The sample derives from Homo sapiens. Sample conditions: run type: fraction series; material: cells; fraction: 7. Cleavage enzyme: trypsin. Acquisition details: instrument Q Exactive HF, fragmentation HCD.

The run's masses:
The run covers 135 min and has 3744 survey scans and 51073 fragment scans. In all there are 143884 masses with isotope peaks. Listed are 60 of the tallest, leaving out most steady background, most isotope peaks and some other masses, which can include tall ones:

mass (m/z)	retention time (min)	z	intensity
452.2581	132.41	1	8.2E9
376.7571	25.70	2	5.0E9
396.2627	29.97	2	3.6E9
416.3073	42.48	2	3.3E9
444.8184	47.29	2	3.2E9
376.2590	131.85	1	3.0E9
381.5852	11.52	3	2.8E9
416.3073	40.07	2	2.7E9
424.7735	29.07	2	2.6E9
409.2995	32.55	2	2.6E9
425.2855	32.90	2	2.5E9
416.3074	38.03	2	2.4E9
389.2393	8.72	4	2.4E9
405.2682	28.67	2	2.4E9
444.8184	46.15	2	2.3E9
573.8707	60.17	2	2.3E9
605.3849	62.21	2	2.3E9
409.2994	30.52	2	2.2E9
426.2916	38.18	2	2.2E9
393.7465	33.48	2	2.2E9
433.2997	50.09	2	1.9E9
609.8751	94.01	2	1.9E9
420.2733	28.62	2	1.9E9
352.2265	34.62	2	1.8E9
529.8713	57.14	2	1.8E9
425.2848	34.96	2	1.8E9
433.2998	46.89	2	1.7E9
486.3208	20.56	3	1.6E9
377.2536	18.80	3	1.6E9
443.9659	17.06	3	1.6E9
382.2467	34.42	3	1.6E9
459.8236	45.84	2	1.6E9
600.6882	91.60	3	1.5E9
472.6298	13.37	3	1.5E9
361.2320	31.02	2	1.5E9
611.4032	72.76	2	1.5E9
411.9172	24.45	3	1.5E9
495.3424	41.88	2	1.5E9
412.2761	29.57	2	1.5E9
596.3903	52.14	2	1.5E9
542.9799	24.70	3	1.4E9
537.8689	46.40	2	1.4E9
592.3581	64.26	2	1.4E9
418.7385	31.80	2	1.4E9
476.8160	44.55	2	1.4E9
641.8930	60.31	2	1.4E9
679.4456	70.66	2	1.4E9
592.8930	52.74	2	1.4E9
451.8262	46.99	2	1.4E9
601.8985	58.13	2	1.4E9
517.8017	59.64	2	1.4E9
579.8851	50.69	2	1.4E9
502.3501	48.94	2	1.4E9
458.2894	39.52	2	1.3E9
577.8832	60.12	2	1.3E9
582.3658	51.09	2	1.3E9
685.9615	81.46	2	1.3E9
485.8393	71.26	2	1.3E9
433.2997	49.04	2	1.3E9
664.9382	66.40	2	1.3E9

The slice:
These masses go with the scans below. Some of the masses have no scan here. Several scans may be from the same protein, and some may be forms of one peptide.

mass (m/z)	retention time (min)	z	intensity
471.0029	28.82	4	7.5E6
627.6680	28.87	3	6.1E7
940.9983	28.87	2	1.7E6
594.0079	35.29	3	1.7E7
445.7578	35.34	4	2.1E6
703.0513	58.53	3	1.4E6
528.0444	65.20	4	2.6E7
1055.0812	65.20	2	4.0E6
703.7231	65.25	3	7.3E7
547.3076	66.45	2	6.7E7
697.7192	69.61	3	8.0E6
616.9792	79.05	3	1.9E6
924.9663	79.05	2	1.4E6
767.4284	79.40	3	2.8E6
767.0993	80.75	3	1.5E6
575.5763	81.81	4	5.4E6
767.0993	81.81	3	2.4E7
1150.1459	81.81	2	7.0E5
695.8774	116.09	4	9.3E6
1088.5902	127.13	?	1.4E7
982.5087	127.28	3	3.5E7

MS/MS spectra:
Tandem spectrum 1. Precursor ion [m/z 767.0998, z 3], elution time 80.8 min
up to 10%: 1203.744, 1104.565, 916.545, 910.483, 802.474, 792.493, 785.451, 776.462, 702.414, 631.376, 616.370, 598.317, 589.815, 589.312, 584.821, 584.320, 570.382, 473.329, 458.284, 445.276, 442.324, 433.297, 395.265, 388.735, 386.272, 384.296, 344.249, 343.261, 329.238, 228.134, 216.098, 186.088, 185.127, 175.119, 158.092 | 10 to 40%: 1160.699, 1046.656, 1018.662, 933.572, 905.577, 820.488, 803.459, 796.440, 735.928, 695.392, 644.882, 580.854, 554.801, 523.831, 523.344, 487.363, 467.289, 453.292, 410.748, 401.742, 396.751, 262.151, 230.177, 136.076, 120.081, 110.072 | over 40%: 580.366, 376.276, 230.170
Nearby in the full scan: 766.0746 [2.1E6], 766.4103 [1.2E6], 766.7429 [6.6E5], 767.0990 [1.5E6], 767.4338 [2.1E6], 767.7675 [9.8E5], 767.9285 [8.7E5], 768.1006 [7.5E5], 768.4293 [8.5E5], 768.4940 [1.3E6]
Suggested sequence: (tmt)-RVYATILNAGTNTDGFK(tmt) (0.99)
Source protein: Fatty acid synthase (FASN, P49327)
Fragment ions:
| m/z | ion |
|---|---|
| 376.276 | y1 |
| 523.344 | y2 |
| 580.366 | y3 |
| 695.392 | y4 |
| 796.440 | y5 |
| 910.483 | y6 |
| 386.272 | b1 |
| 820.488 | b5 |
| 410.748 | b5^2 |
| 933.572 | b6 |
| 467.289 | b6^2 |
| 1046.656 | b7 |
| 523.831 | b7^2 |
| 1160.699 | b8 |
| 580.854 | b8^2 |
| 616.370 | b9^2 |
| 644.882 | b10^2 |
| 631.376 | b3-17 |
| 702.414 | b4-17 |
| 802.474 | b5-18 |
| 803.459 | b5-17 |
| 401.742 | b5-18^2 |
| 916.545 | b6-17 |
| 458.284 | b6-18^2 |
| 792.493 | a5 |
| 905.577 | a6 |
| 1018.662 | a7 |
| 158.092 | int. NA-28 |
| 186.088 | int. NA |
| 216.098 | int. TN |
| 228.134 | int. LN |
| 120.081 | imm. F |
| 136.076 | imm. Y |
| 230.170 | intact tag |

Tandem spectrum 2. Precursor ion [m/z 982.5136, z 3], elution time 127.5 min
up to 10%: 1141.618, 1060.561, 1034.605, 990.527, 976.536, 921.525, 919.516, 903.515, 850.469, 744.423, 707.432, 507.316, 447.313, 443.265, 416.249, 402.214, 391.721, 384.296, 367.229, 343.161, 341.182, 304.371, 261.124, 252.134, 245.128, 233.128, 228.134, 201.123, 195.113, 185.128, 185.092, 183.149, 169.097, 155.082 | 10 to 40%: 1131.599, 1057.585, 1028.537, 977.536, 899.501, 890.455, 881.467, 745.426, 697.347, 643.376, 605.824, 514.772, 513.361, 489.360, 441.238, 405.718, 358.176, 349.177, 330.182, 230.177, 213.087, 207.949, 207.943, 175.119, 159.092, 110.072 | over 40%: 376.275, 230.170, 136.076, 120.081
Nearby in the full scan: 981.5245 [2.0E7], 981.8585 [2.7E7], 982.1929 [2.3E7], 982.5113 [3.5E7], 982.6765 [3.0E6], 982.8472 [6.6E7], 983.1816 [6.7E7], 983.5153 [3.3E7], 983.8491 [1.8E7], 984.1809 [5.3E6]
Suggested sequence: (tmt)-HSQDLAFLSMLNDIAAVPATAMPFR (0.90)
Source protein: Fatty acid synthase (FASN, P49327)
Fragment ions:
| m/z | ion |
|---|---|
| 175.119 | y1 |
| 890.455 | y8 |
| 1060.561 | y10 |
| 1131.599 | y11 |
| 367.229 | b1 |
| 697.347 | b4 |
| 349.177 | b4^2 |
| 405.718 | b5^2 |
| 881.467 | b6 |
| 441.238 | b6^2 |
| 1028.537 | b7 |
| 514.772 | b7^2 |
| 1141.618 | b8 |
| 402.214 | y3-17 |
| 605.824 | b9-18^2 |
| 341.182 | int. PATA |
| 343.161 | int. LND |
| 110.072 | imm. H |
| 120.081 | imm. F |
| 230.170 | intact tag |

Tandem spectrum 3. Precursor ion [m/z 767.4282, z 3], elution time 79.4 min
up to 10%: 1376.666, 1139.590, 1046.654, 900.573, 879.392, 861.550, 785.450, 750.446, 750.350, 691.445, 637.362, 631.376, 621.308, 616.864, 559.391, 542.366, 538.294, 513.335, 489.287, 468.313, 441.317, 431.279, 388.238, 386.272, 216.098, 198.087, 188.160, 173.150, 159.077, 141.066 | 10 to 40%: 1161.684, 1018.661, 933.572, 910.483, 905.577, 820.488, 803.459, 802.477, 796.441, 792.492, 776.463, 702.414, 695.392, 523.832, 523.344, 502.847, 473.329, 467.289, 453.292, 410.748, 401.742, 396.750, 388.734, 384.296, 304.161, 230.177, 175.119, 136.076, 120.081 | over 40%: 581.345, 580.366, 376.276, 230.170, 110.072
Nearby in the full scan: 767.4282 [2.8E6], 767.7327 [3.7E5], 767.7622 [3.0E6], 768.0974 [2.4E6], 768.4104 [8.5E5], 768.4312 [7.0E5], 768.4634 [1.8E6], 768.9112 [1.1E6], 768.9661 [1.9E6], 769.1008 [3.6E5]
Against scan 1, this peptide measures about 0.99 Da heavier. Recurring here: that scan's b7, b7^2, y1, y2, y3, y4, y5 and y6. Shifted by that mass, divided by the ion's charge: scan 1's b8 to 1161.684, b8^2 to 581.345, b9^2 to 616.864.
Suggested sequence: (tmt)-RVYATILN(deam)AGTNTDGFK(tmt) (0.99)
Source protein: Fatty acid synthase (FASN, P49327)
Fragment ions:
| m/z | ion |
|---|---|
| 376.276 | y1 |
| 523.344 | y2 |
| 580.366 | y3 |
| 695.392 | y4 |
| 796.441 | y5 |
| 910.483 | y6 |
| 1139.590 | y9 |
| 386.272 | b1 |
| 820.488 | b5 |
| 410.748 | b5^2 |
| 933.572 | b6 |
| 467.289 | b6^2 |
| 1046.654 | b7 |
| 523.832 | b7^2 |
| 1161.684 | b8 |
| 581.345 | b8^2 |
| 616.864 | b9^2 |
| 468.313 | b2-17 |
| 631.376 | b3-17 |
| 702.414 | b4-17 |
| 802.477 | b5-18 |
| 401.742 | b5-18^2 |
| 792.492 | a5 |
| 905.577 | a6 |
| 1018.661 | a7 |
| 141.066 | int. GT-18 |
| 159.077 | int. GT |
| 198.087 | int. TN-18 |
| 216.098 | int. TN |
| 120.081 | imm. F |
| 136.076 | imm. Y |
| 230.170 | intact tag |

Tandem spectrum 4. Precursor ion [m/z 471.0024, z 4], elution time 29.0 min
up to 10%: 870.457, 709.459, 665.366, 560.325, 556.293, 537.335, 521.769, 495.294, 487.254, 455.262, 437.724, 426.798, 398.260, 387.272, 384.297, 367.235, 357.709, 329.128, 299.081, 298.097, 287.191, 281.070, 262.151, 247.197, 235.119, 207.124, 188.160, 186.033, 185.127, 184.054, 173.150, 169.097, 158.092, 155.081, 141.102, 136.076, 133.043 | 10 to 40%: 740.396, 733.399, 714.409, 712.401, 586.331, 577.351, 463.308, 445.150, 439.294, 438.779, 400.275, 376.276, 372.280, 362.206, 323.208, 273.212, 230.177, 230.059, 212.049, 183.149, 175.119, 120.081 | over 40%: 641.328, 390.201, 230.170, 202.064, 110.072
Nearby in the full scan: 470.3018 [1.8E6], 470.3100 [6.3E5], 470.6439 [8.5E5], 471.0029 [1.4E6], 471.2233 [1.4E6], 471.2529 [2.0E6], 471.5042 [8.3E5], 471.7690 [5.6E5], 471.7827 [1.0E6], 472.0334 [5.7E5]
Suggested sequence: (tmt)-C(cam)PPGVVPAC(cam)HNSK(tmt) (0.99)
Source protein: Fatty acid synthase (FASN, P49327)
Fragment ions:
| m/z | ion |
|---|---|
| 376.276 | y1 |
| 463.308 | y2 |
| 577.351 | y3 |
| 714.409 | y4 |
| 357.709 | y4^2 |
| 437.724 | y5^2 |
| 521.769 | y7^2 |
| 390.201 | b1 |
| 487.254 | b2 |
| 641.328 | b4 |
| 740.396 | b5 |
| 560.325 | y3-17 |
| 362.206 | a1 |
| 712.401 | a5 |
| 329.128 | int. PAC(cam) |
| 367.235 | int. VVPA |
| 110.072 | imm. H |
| 133.043 | imm. C(cam) |
| 230.170 | intact tag |

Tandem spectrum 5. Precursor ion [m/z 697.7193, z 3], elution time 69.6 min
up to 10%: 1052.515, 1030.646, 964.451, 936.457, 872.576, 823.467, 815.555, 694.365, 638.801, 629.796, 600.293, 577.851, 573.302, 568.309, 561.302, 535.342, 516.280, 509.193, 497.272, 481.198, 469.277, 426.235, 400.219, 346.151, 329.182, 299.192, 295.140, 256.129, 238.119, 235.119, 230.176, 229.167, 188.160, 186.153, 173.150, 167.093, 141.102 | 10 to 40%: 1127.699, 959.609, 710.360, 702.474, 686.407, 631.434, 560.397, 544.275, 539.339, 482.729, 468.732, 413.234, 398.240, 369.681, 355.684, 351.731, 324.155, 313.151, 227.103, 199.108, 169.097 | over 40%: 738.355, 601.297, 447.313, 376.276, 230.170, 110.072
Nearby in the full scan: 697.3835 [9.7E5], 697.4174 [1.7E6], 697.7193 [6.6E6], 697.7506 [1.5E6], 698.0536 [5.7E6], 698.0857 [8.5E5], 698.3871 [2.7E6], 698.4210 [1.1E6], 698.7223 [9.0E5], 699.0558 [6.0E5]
Suggested sequence: (tmt)-S(-h2o)NMGHPEPASGLAALAK(tmt) (0.90)
Source protein: Fatty acid synthase (FASN, P49327)
Fragment ions:
| m/z | ion |
|---|---|
| 376.276 | y1 |
| 447.313 | y2 |
| 560.397 | y3 |
| 631.434 | y4 |
| 702.474 | y5 |
| 815.555 | y6 |
| 872.576 | y7 |
| 959.609 | y8 |
| 1030.646 | y9 |
| 1127.699 | y10 |
| 299.192 | b1 |
| 413.234 | b2 |
| 544.275 | b3 |
| 601.297 | b4 |
| 738.355 | b5 |
| 369.681 | b5^2 |
| 964.451 | b7 |
| 482.729 | b7^2 |
| 638.801 | b11^2 |
| 629.796 | b11-18^2 |
| 516.280 | a3 |
| 573.302 | a4 |
| 710.360 | a5 |
| 936.457 | a7 |
| 141.102 | int. PA-28 |
| 169.097 | int. PA |
| 199.108 | int. PE-28 |
| 227.103 | int. PE |
| 235.119 | int. HP |
| 238.119 | int. PAS-18 |
| 256.129 | int. PAS |
| 313.151 | int. PASG |
| 324.155 | int. PEP |
| 329.182 | int. ASGL |
| 426.235 | int. PASGL |
| 497.272 | int. PASGLA |
| 110.072 | imm. H |
| 230.170 | intact tag |

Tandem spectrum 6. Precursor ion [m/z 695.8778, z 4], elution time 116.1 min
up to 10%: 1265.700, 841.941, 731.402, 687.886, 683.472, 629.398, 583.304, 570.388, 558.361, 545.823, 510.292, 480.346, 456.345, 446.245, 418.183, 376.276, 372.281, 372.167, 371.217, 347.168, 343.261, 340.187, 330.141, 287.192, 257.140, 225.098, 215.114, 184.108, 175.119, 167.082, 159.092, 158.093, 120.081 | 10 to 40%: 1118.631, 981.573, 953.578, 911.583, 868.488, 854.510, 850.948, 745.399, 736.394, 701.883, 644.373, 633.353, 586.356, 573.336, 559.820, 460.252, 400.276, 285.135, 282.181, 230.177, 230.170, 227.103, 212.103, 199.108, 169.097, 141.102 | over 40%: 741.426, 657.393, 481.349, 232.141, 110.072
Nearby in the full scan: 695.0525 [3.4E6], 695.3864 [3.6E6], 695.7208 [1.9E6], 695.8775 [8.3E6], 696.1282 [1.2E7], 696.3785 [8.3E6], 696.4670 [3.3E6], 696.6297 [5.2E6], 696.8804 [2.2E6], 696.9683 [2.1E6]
Suggested sequence: (tmt)-GLWAPNLHFHSPNPEIPALLDGR (0.99)
Source protein: Fatty acid synthase (FASN, P49327)
Fragment ions:
| m/z | ion |
|---|---|
| 175.119 | y1 |
| 232.141 | y2 |
| 347.168 | y3 |
| 460.252 | y4 |
| 573.336 | y5 |
| 644.373 | y6 |
| 741.426 | y7 |
| 371.217 | y7^2 |
| 854.510 | y8 |
| 287.192 | b1 |
| 400.276 | b2 |
| 586.356 | b3 |
| 657.393 | b4 |
| 868.488 | b6 |
| 981.573 | b7 |
| 1118.631 | b8 |
| 559.820 | b8^2 |
| 1265.700 | b9 |
| 633.353 | b9^2 |
| 701.883 | b10^2 |
| 745.399 | b11^2 |
| 850.948 | b13^2 |
| 158.093 | y1-17 |
| 215.114 | y2-17 |
| 330.141 | y3-17 |
| 736.394 | b11-18^2 |
| 841.941 | b13-18^2 |
| 372.281 | a2 |
| 558.361 | a3 |
| 629.398 | a4 |
| 953.578 | a7 |
| 141.102 | int. AP-28 |
| 169.097 | int. AP |
| 184.108 | int. PN-28 |
| 199.108 | int. PE-28 |
| 212.103 | int. PN |
| 225.098 | int. HS |
| 227.103 | int. PE |
| 257.140 | int. HF-28 |
| 282.181 | int. IPA |
| 285.135 | int. HF |
| 340.187 | int. PEI |
| 372.167 | int. FHS |
| 510.292 | int. PALLD |
| 110.072 | imm. H |
| 120.081 | imm. F |
| 159.092 | imm. W |
| 230.170 | intact tag |

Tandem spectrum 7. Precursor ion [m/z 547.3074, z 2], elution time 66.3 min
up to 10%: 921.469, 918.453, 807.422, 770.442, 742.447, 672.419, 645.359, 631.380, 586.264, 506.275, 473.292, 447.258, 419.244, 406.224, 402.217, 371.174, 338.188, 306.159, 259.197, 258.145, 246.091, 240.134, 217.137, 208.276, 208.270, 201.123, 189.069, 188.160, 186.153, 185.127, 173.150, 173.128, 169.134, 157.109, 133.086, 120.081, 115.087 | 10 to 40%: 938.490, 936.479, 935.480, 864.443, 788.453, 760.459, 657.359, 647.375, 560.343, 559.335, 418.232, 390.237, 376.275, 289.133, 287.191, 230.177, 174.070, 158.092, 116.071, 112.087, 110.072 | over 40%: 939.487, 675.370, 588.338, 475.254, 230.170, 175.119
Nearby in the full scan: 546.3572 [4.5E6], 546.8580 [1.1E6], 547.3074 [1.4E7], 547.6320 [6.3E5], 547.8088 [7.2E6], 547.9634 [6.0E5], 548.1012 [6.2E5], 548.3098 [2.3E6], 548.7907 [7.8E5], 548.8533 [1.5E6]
Suggested sequence: (tmt)-GMGLSLMR (0.99)
Source protein: Fatty acid synthase (FASN, P49327)
Fragment ions:
| m/z | ion |
|---|---|
| 175.119 | y1 |
| 306.159 | y2 |
| 419.244 | y3 |
| 506.275 | y4 |
| 807.422 | y7 |
| 287.191 | b1 |
| 418.232 | b2 |
| 475.254 | b3 |
| 588.338 | b4 |
| 675.370 | b5 |
| 788.453 | b6 |
| 157.109 | y1-18 |
| 158.092 | y1-17 |
| 289.133 | y2-17 |
| 402.217 | y3-17 |
| 657.359 | b5-18 |
| 770.442 | b6-18 |
| 259.197 | a1 |
| 390.237 | a2 |
| 447.258 | a3 |
| 560.343 | a4 |
| 647.375 | a5 |
| 760.459 | a6 |
| 173.128 | int. LS-28 |
| 189.069 | int. MG |
| 201.123 | int. LS |
| 240.134 | int. GLS-18 |
| 258.145 | int. GLS |
| 112.087 | imm. R-17 |
| 230.170 | intact tag |

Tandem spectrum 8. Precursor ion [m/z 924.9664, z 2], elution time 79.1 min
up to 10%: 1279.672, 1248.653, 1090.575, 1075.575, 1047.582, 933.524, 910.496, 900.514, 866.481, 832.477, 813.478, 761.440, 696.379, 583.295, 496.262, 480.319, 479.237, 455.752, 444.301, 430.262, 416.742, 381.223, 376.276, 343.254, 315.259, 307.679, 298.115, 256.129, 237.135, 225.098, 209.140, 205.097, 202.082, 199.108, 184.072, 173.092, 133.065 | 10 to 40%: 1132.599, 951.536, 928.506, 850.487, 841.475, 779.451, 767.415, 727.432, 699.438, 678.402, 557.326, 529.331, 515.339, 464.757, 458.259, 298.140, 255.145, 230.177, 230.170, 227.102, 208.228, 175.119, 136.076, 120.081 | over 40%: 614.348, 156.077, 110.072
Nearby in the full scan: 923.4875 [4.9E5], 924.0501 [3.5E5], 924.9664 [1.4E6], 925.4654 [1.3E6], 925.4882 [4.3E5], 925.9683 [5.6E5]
Suggested sequence: (tmt)-GGNVGINSFGFGGSNVH (0.99)
Source protein: Fatty acid synthase (FASN, P49327)
Fragment ions:
| m/z | ion |
|---|---|
| 156.077 | y1 |
| 255.145 | y2 |
| 458.259 | b3 |
| 557.326 | b4 |
| 614.348 | b5 |
| 727.432 | b6 |
| 841.475 | b7 |
| 928.506 | b8 |
| 1075.575 | b9 |
| 1132.599 | b10 |
| 1279.672 | b11 |
| 237.135 | y2-18 |
| 910.496 | b8-18 |
| 430.262 | a3 |
| 529.331 | a4 |
| 699.438 | a6 |
| 813.478 | a7 |
| 900.514 | a8 |
| 1047.582 | a9 |
| 184.072 | int. NS-18 |
| 202.082 | int. NS |
| 205.097 | int. FG |
| 110.072 | imm. H |
| 120.081 | imm. F |
| 230.170 | intact tag |

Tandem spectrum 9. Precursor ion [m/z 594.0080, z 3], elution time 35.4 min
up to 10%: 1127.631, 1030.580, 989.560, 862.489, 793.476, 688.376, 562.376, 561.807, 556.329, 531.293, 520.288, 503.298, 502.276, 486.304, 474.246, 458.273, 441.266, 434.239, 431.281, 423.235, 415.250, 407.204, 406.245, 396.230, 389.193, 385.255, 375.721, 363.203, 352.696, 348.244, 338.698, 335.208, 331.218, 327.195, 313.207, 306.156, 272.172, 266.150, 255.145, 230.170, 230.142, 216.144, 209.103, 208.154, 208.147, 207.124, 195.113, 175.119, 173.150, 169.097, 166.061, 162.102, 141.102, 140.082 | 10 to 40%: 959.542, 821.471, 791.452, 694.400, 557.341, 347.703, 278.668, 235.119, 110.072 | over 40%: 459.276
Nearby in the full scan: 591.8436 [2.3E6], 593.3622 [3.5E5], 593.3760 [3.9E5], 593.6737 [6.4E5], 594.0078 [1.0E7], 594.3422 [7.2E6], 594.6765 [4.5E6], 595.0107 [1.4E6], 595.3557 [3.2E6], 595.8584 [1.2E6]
Suggested sequence: (tmt)-TQPPPAPAPHATLPR (0.99)
Source protein: Fatty acid synthase (FASN, P49327)
Fragment ions:
| m/z | ion |
|---|---|
| 175.119 | y1 |
| 272.172 | y2 |
| 385.255 | y3 |
| 486.304 | y4 |
| 557.341 | y5 |
| 694.400 | y6 |
| 347.703 | y6^2 |
| 791.452 | y7 |
| 396.230 | y7^2 |
| 862.489 | y8 |
| 959.542 | y9 |
| 1030.580 | y10 |
| 1127.631 | y11 |
| 331.218 | b1 |
| 459.276 | b2 |
| 556.329 | b3 |
| 821.471 | b6 |
| 989.560 | b8 |
| 255.145 | y2-17 |
| 338.698 | y6-18^2 |
| 423.235 | y8-17^2 |
| 441.266 | b2-18 |
| 431.281 | a2 |
| 793.476 | a6 |
| 141.102 | int. PA-28 |
| 169.097 | int. PA |
| 195.113 | int. PP |
| 207.124 | int. PH-28 |
| 209.103 | int. HA |
| 235.119 | int. PH |
| 266.150 | int. PPA |
| 306.156 | int. APH |
| 363.203 | int. PPPA |
| 407.204 | int. PHAT |
| 434.239 | int. PPAPA |
| 474.246 | int. PAPHA |
| 520.288 | int. PHATL |
| 531.293 | int. PPPAPA |
| 110.072 | imm. H |
| 230.170 | intact tag |

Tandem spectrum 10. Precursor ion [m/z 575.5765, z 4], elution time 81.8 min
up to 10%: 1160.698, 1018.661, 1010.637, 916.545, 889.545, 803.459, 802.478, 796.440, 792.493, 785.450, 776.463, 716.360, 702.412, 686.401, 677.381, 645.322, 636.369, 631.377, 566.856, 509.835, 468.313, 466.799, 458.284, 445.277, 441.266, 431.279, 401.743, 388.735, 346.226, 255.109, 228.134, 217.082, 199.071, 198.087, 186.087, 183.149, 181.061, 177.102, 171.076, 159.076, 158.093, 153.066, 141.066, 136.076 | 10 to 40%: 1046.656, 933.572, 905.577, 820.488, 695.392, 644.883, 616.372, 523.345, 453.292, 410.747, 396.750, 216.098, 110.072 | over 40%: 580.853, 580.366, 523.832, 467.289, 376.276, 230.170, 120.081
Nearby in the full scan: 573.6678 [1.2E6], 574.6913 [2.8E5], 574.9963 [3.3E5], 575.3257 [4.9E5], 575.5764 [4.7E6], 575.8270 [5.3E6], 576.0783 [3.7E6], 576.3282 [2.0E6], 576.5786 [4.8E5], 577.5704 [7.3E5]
Same neutral mass as scan 1, in a different charge state. Recurring here: that scan's b8^2, b9^2, b10^2, y1, y2, y3, y4 and y5.
Suggested sequence: (tmt)-RVYATILNAGTNTDGFK(tmt) (0.99)
Source protein: Fatty acid synthase (FASN, P49327)
Fragment ions:
| m/z | ion |
|---|---|
| 376.276 | y1 |
| 523.345 | y2 |
| 580.366 | y3 |
| 695.392 | y4 |
| 796.440 | y5 |
| 820.488 | b5 |
| 410.747 | b5^2 |
| 933.572 | b6 |
| 467.289 | b6^2 |
| 1046.656 | b7 |
| 523.832 | b7^2 |
| 1160.698 | b8 |
| 580.853 | b8^2 |
| 616.372 | b9^2 |
| 644.883 | b10^2 |
| 677.381 | y4-18 |
| 468.313 | b2-17 |
| 631.377 | b3-17 |
| 702.412 | b4-17 |
| 802.478 | b5-18 |
| 803.459 | b5-17 |
| 401.743 | b5-18^2 |
| 916.545 | b6-17 |
| 458.284 | b6-18^2 |
| 636.369 | b10-17^2 |
| 686.401 | b11-18^2 |
| 792.493 | a5 |
| 905.577 | a6 |
| 1018.661 | a7 |
| 141.066 | int. GT-18 |
| 158.093 | int. NA-28 |
| 159.076 | int. GT |
| 186.087 | int. NA |
| 198.087 | int. TN-18 |
| 199.071 | int. TD-18 |
| 216.098 | int. TN |
| 217.082 | int. TD |
| 228.134 | int. LN |
| 120.081 | imm. F |
| 136.076 | imm. Y |
| 230.170 | intact tag |

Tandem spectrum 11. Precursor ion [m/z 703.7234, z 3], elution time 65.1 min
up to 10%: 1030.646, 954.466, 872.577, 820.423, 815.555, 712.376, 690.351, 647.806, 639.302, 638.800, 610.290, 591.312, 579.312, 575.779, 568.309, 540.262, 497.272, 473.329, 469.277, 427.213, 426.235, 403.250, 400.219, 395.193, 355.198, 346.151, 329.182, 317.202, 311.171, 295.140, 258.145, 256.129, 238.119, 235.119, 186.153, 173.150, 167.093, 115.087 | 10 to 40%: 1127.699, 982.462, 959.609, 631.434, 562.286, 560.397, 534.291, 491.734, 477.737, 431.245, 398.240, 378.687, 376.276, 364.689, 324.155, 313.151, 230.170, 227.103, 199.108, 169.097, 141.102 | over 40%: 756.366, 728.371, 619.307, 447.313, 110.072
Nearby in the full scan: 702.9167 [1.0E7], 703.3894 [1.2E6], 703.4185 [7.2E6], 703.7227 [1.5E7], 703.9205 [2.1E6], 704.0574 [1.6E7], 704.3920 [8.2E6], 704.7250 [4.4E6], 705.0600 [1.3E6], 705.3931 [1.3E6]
Against scan 5, this peptide measures about 18.01 Da heavier. Recurring here: that scan's y2, y3, y4, y6, y7, y8, y9 and y10. Moved by the same mass: scan 5's b1 to 317.202, b2 to 431.245, b3 to 562.286, b4 to 619.307, b5 to 756.366.
Suggested sequence: (tmt)-SNMGHPEPASGLAALAK(tmt) (0.99)
Source protein: Fatty acid synthase (FASN, P49327)
Fragment ions:
| m/z | ion |
|---|---|
| 376.276 | y1 |
| 447.313 | y2 |
| 560.397 | y3 |
| 631.434 | y4 |
| 815.555 | y6 |
| 872.577 | y7 |
| 959.609 | y8 |
| 1030.646 | y9 |
| 1127.699 | y10 |
| 317.202 | b1 |
| 431.245 | b2 |
| 562.286 | b3 |
| 619.307 | b4 |
| 756.366 | b5 |
| 378.687 | b5^2 |
| 427.213 | b6^2 |
| 982.462 | b7 |
| 491.734 | b7^2 |
| 540.262 | b8^2 |
| 575.779 | b9^2 |
| 647.806 | b11^2 |
| 610.290 | b10-18^2 |
| 638.800 | b11-18^2 |
| 403.250 | a2 |
| 534.291 | a3 |
| 591.312 | a4 |
| 728.371 | a5 |
| 954.466 | a7 |
| 141.102 | int. PA-28 |
| 169.097 | int. PA |
| 199.108 | int. PE-28 |
| 227.103 | int. PE |
| 235.119 | int. HP |
| 238.119 | int. PAS-18 |
| 256.129 | int. PAS |
| 258.145 | int. SGL |
| 313.151 | int. PASG |
| 324.155 | int. PEP |
| 329.182 | int. ASGL |
| 395.193 | int. PEPA |
| 426.235 | int. PASGL |
| 497.272 | int. PASGLA |
| 110.072 | imm. H |
| 230.170 | intact tag |
| 639.302 | b11-18^2 13C |

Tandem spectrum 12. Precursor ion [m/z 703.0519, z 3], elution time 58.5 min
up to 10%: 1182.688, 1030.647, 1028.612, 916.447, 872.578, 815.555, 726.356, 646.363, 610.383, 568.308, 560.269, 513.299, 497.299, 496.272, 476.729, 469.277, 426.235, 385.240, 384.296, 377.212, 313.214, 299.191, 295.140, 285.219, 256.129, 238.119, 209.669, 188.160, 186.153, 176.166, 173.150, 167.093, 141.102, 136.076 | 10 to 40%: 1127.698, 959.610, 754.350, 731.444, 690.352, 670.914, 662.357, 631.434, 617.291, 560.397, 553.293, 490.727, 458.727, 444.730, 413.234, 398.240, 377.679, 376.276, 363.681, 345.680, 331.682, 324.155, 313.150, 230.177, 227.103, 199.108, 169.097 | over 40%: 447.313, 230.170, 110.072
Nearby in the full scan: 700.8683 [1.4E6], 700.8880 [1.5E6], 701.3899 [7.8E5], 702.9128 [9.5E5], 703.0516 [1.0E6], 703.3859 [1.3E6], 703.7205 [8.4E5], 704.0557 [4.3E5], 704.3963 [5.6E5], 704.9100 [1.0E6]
Against scan 5, the neutral mass is about 16.00 Da heavier. The peaks in common include that scan's y2, y3, y4, y6, y7, y8, y9 and y10. Moved by the same mass, divided by the ion's charge: scan 5's b3 to 560.269, b4 to 617.291, b5 to 754.350, b5^2 to 377.679, b7^2 to 490.727.
Suggested sequence: (tmt)-S(-h2o)NM(ox)GHPEPASGLAALAK(tmt) (0.90)
Source protein: Fatty acid synthase (FASN, P49327)
Fragment ions:
| m/z | ion |
|---|---|
| 376.276 | y1 |
| 447.313 | y2 |
| 560.397 | y3 |
| 631.434 | y4 |
| 815.555 | y6 |
| 872.578 | y7 |
| 959.610 | y8 |
| 1030.647 | y9 |
| 1127.698 | y10 |
| 299.191 | b1 |
| 413.234 | b2 |
| 560.269 | b3 |
| 617.291 | b4 |
| 754.350 | b5 |
| 377.679 | b5^2 |
| 490.727 | b7^2 |
| 496.272 | b3-64 |
| 553.293 | b4-64 |
| 690.352 | b5-64 |
| 916.447 | b7-64 |
| 385.240 | a2 |
| 726.356 | a5 |
| 238.119 | int. PAS-18 |
| 256.129 | int. PAS |
| 313.150 | int. PASG |
| 324.155 | int. PEP |
| 426.235 | int. PASGL |
| 110.072 | imm. H |
| 230.170 | intact tag |

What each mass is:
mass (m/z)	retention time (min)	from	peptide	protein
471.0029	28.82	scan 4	(tmt)-C(cam)PPGVVPAC(cam)HNSK(tmt)	FASN
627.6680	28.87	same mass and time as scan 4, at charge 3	(tmt)-C(cam)PPGVVPAC(cam)HNSK(tmt)	FASN
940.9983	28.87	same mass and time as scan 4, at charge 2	(tmt)-C(cam)PPGVVPAC(cam)HNSK(tmt)	FASN
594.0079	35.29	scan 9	(tmt)-TQPPPAPAPHATLPR	FASN
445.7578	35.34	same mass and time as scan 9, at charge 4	(tmt)-TQPPPAPAPHATLPR	FASN
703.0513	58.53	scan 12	(tmt)-S(-h2o)NM(ox)GHPEPASGLAALAK(tmt)	FASN
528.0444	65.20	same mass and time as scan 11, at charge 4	(tmt)-SNMGHPEPASGLAALAK(tmt)	FASN
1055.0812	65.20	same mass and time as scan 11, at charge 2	(tmt)-SNMGHPEPASGLAALAK(tmt)	FASN
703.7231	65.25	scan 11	(tmt)-SNMGHPEPASGLAALAK(tmt)	FASN
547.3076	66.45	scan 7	(tmt)-GMGLSLMR	FASN
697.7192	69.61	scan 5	(tmt)-S(-h2o)NMGHPEPASGLAALAK(tmt)	FASN
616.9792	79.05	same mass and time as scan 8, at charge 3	(tmt)-GGNVGINSFGFGGSNVH	FASN
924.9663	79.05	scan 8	(tmt)-GGNVGINSFGFGGSNVH	FASN
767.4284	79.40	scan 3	(tmt)-RVYATILN(deam)AGTNTDGFK(tmt)	FASN
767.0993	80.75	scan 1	(tmt)-RVYATILNAGTNTDGFK(tmt)	FASN
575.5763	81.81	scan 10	(tmt)-RVYATILNAGTNTDGFK(tmt)	FASN
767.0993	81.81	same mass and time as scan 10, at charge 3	(tmt)-RVYATILNAGTNTDGFK(tmt)	FASN
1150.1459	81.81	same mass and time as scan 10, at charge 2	(tmt)-RVYATILNAGTNTDGFK(tmt)	FASN
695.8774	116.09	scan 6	(tmt)-GLWAPNLHFHSPNPEIPALLDGR	FASN
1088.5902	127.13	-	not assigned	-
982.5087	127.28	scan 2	(tmt)-HSQDLAFLSMLNDIAAVPATAMPFR	FASN

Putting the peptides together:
- Scans 1, 2, 3, 4, 5, 6, 7, 8, 9, 10, 11 and 12: 8 peptides of Fatty acid synthase (FASN, P49327). These scans cover residues 241-257, 327-343, 351-373, 385-401, 408-422, 444-468, 505-512 and 634-646 of its 2511 residues.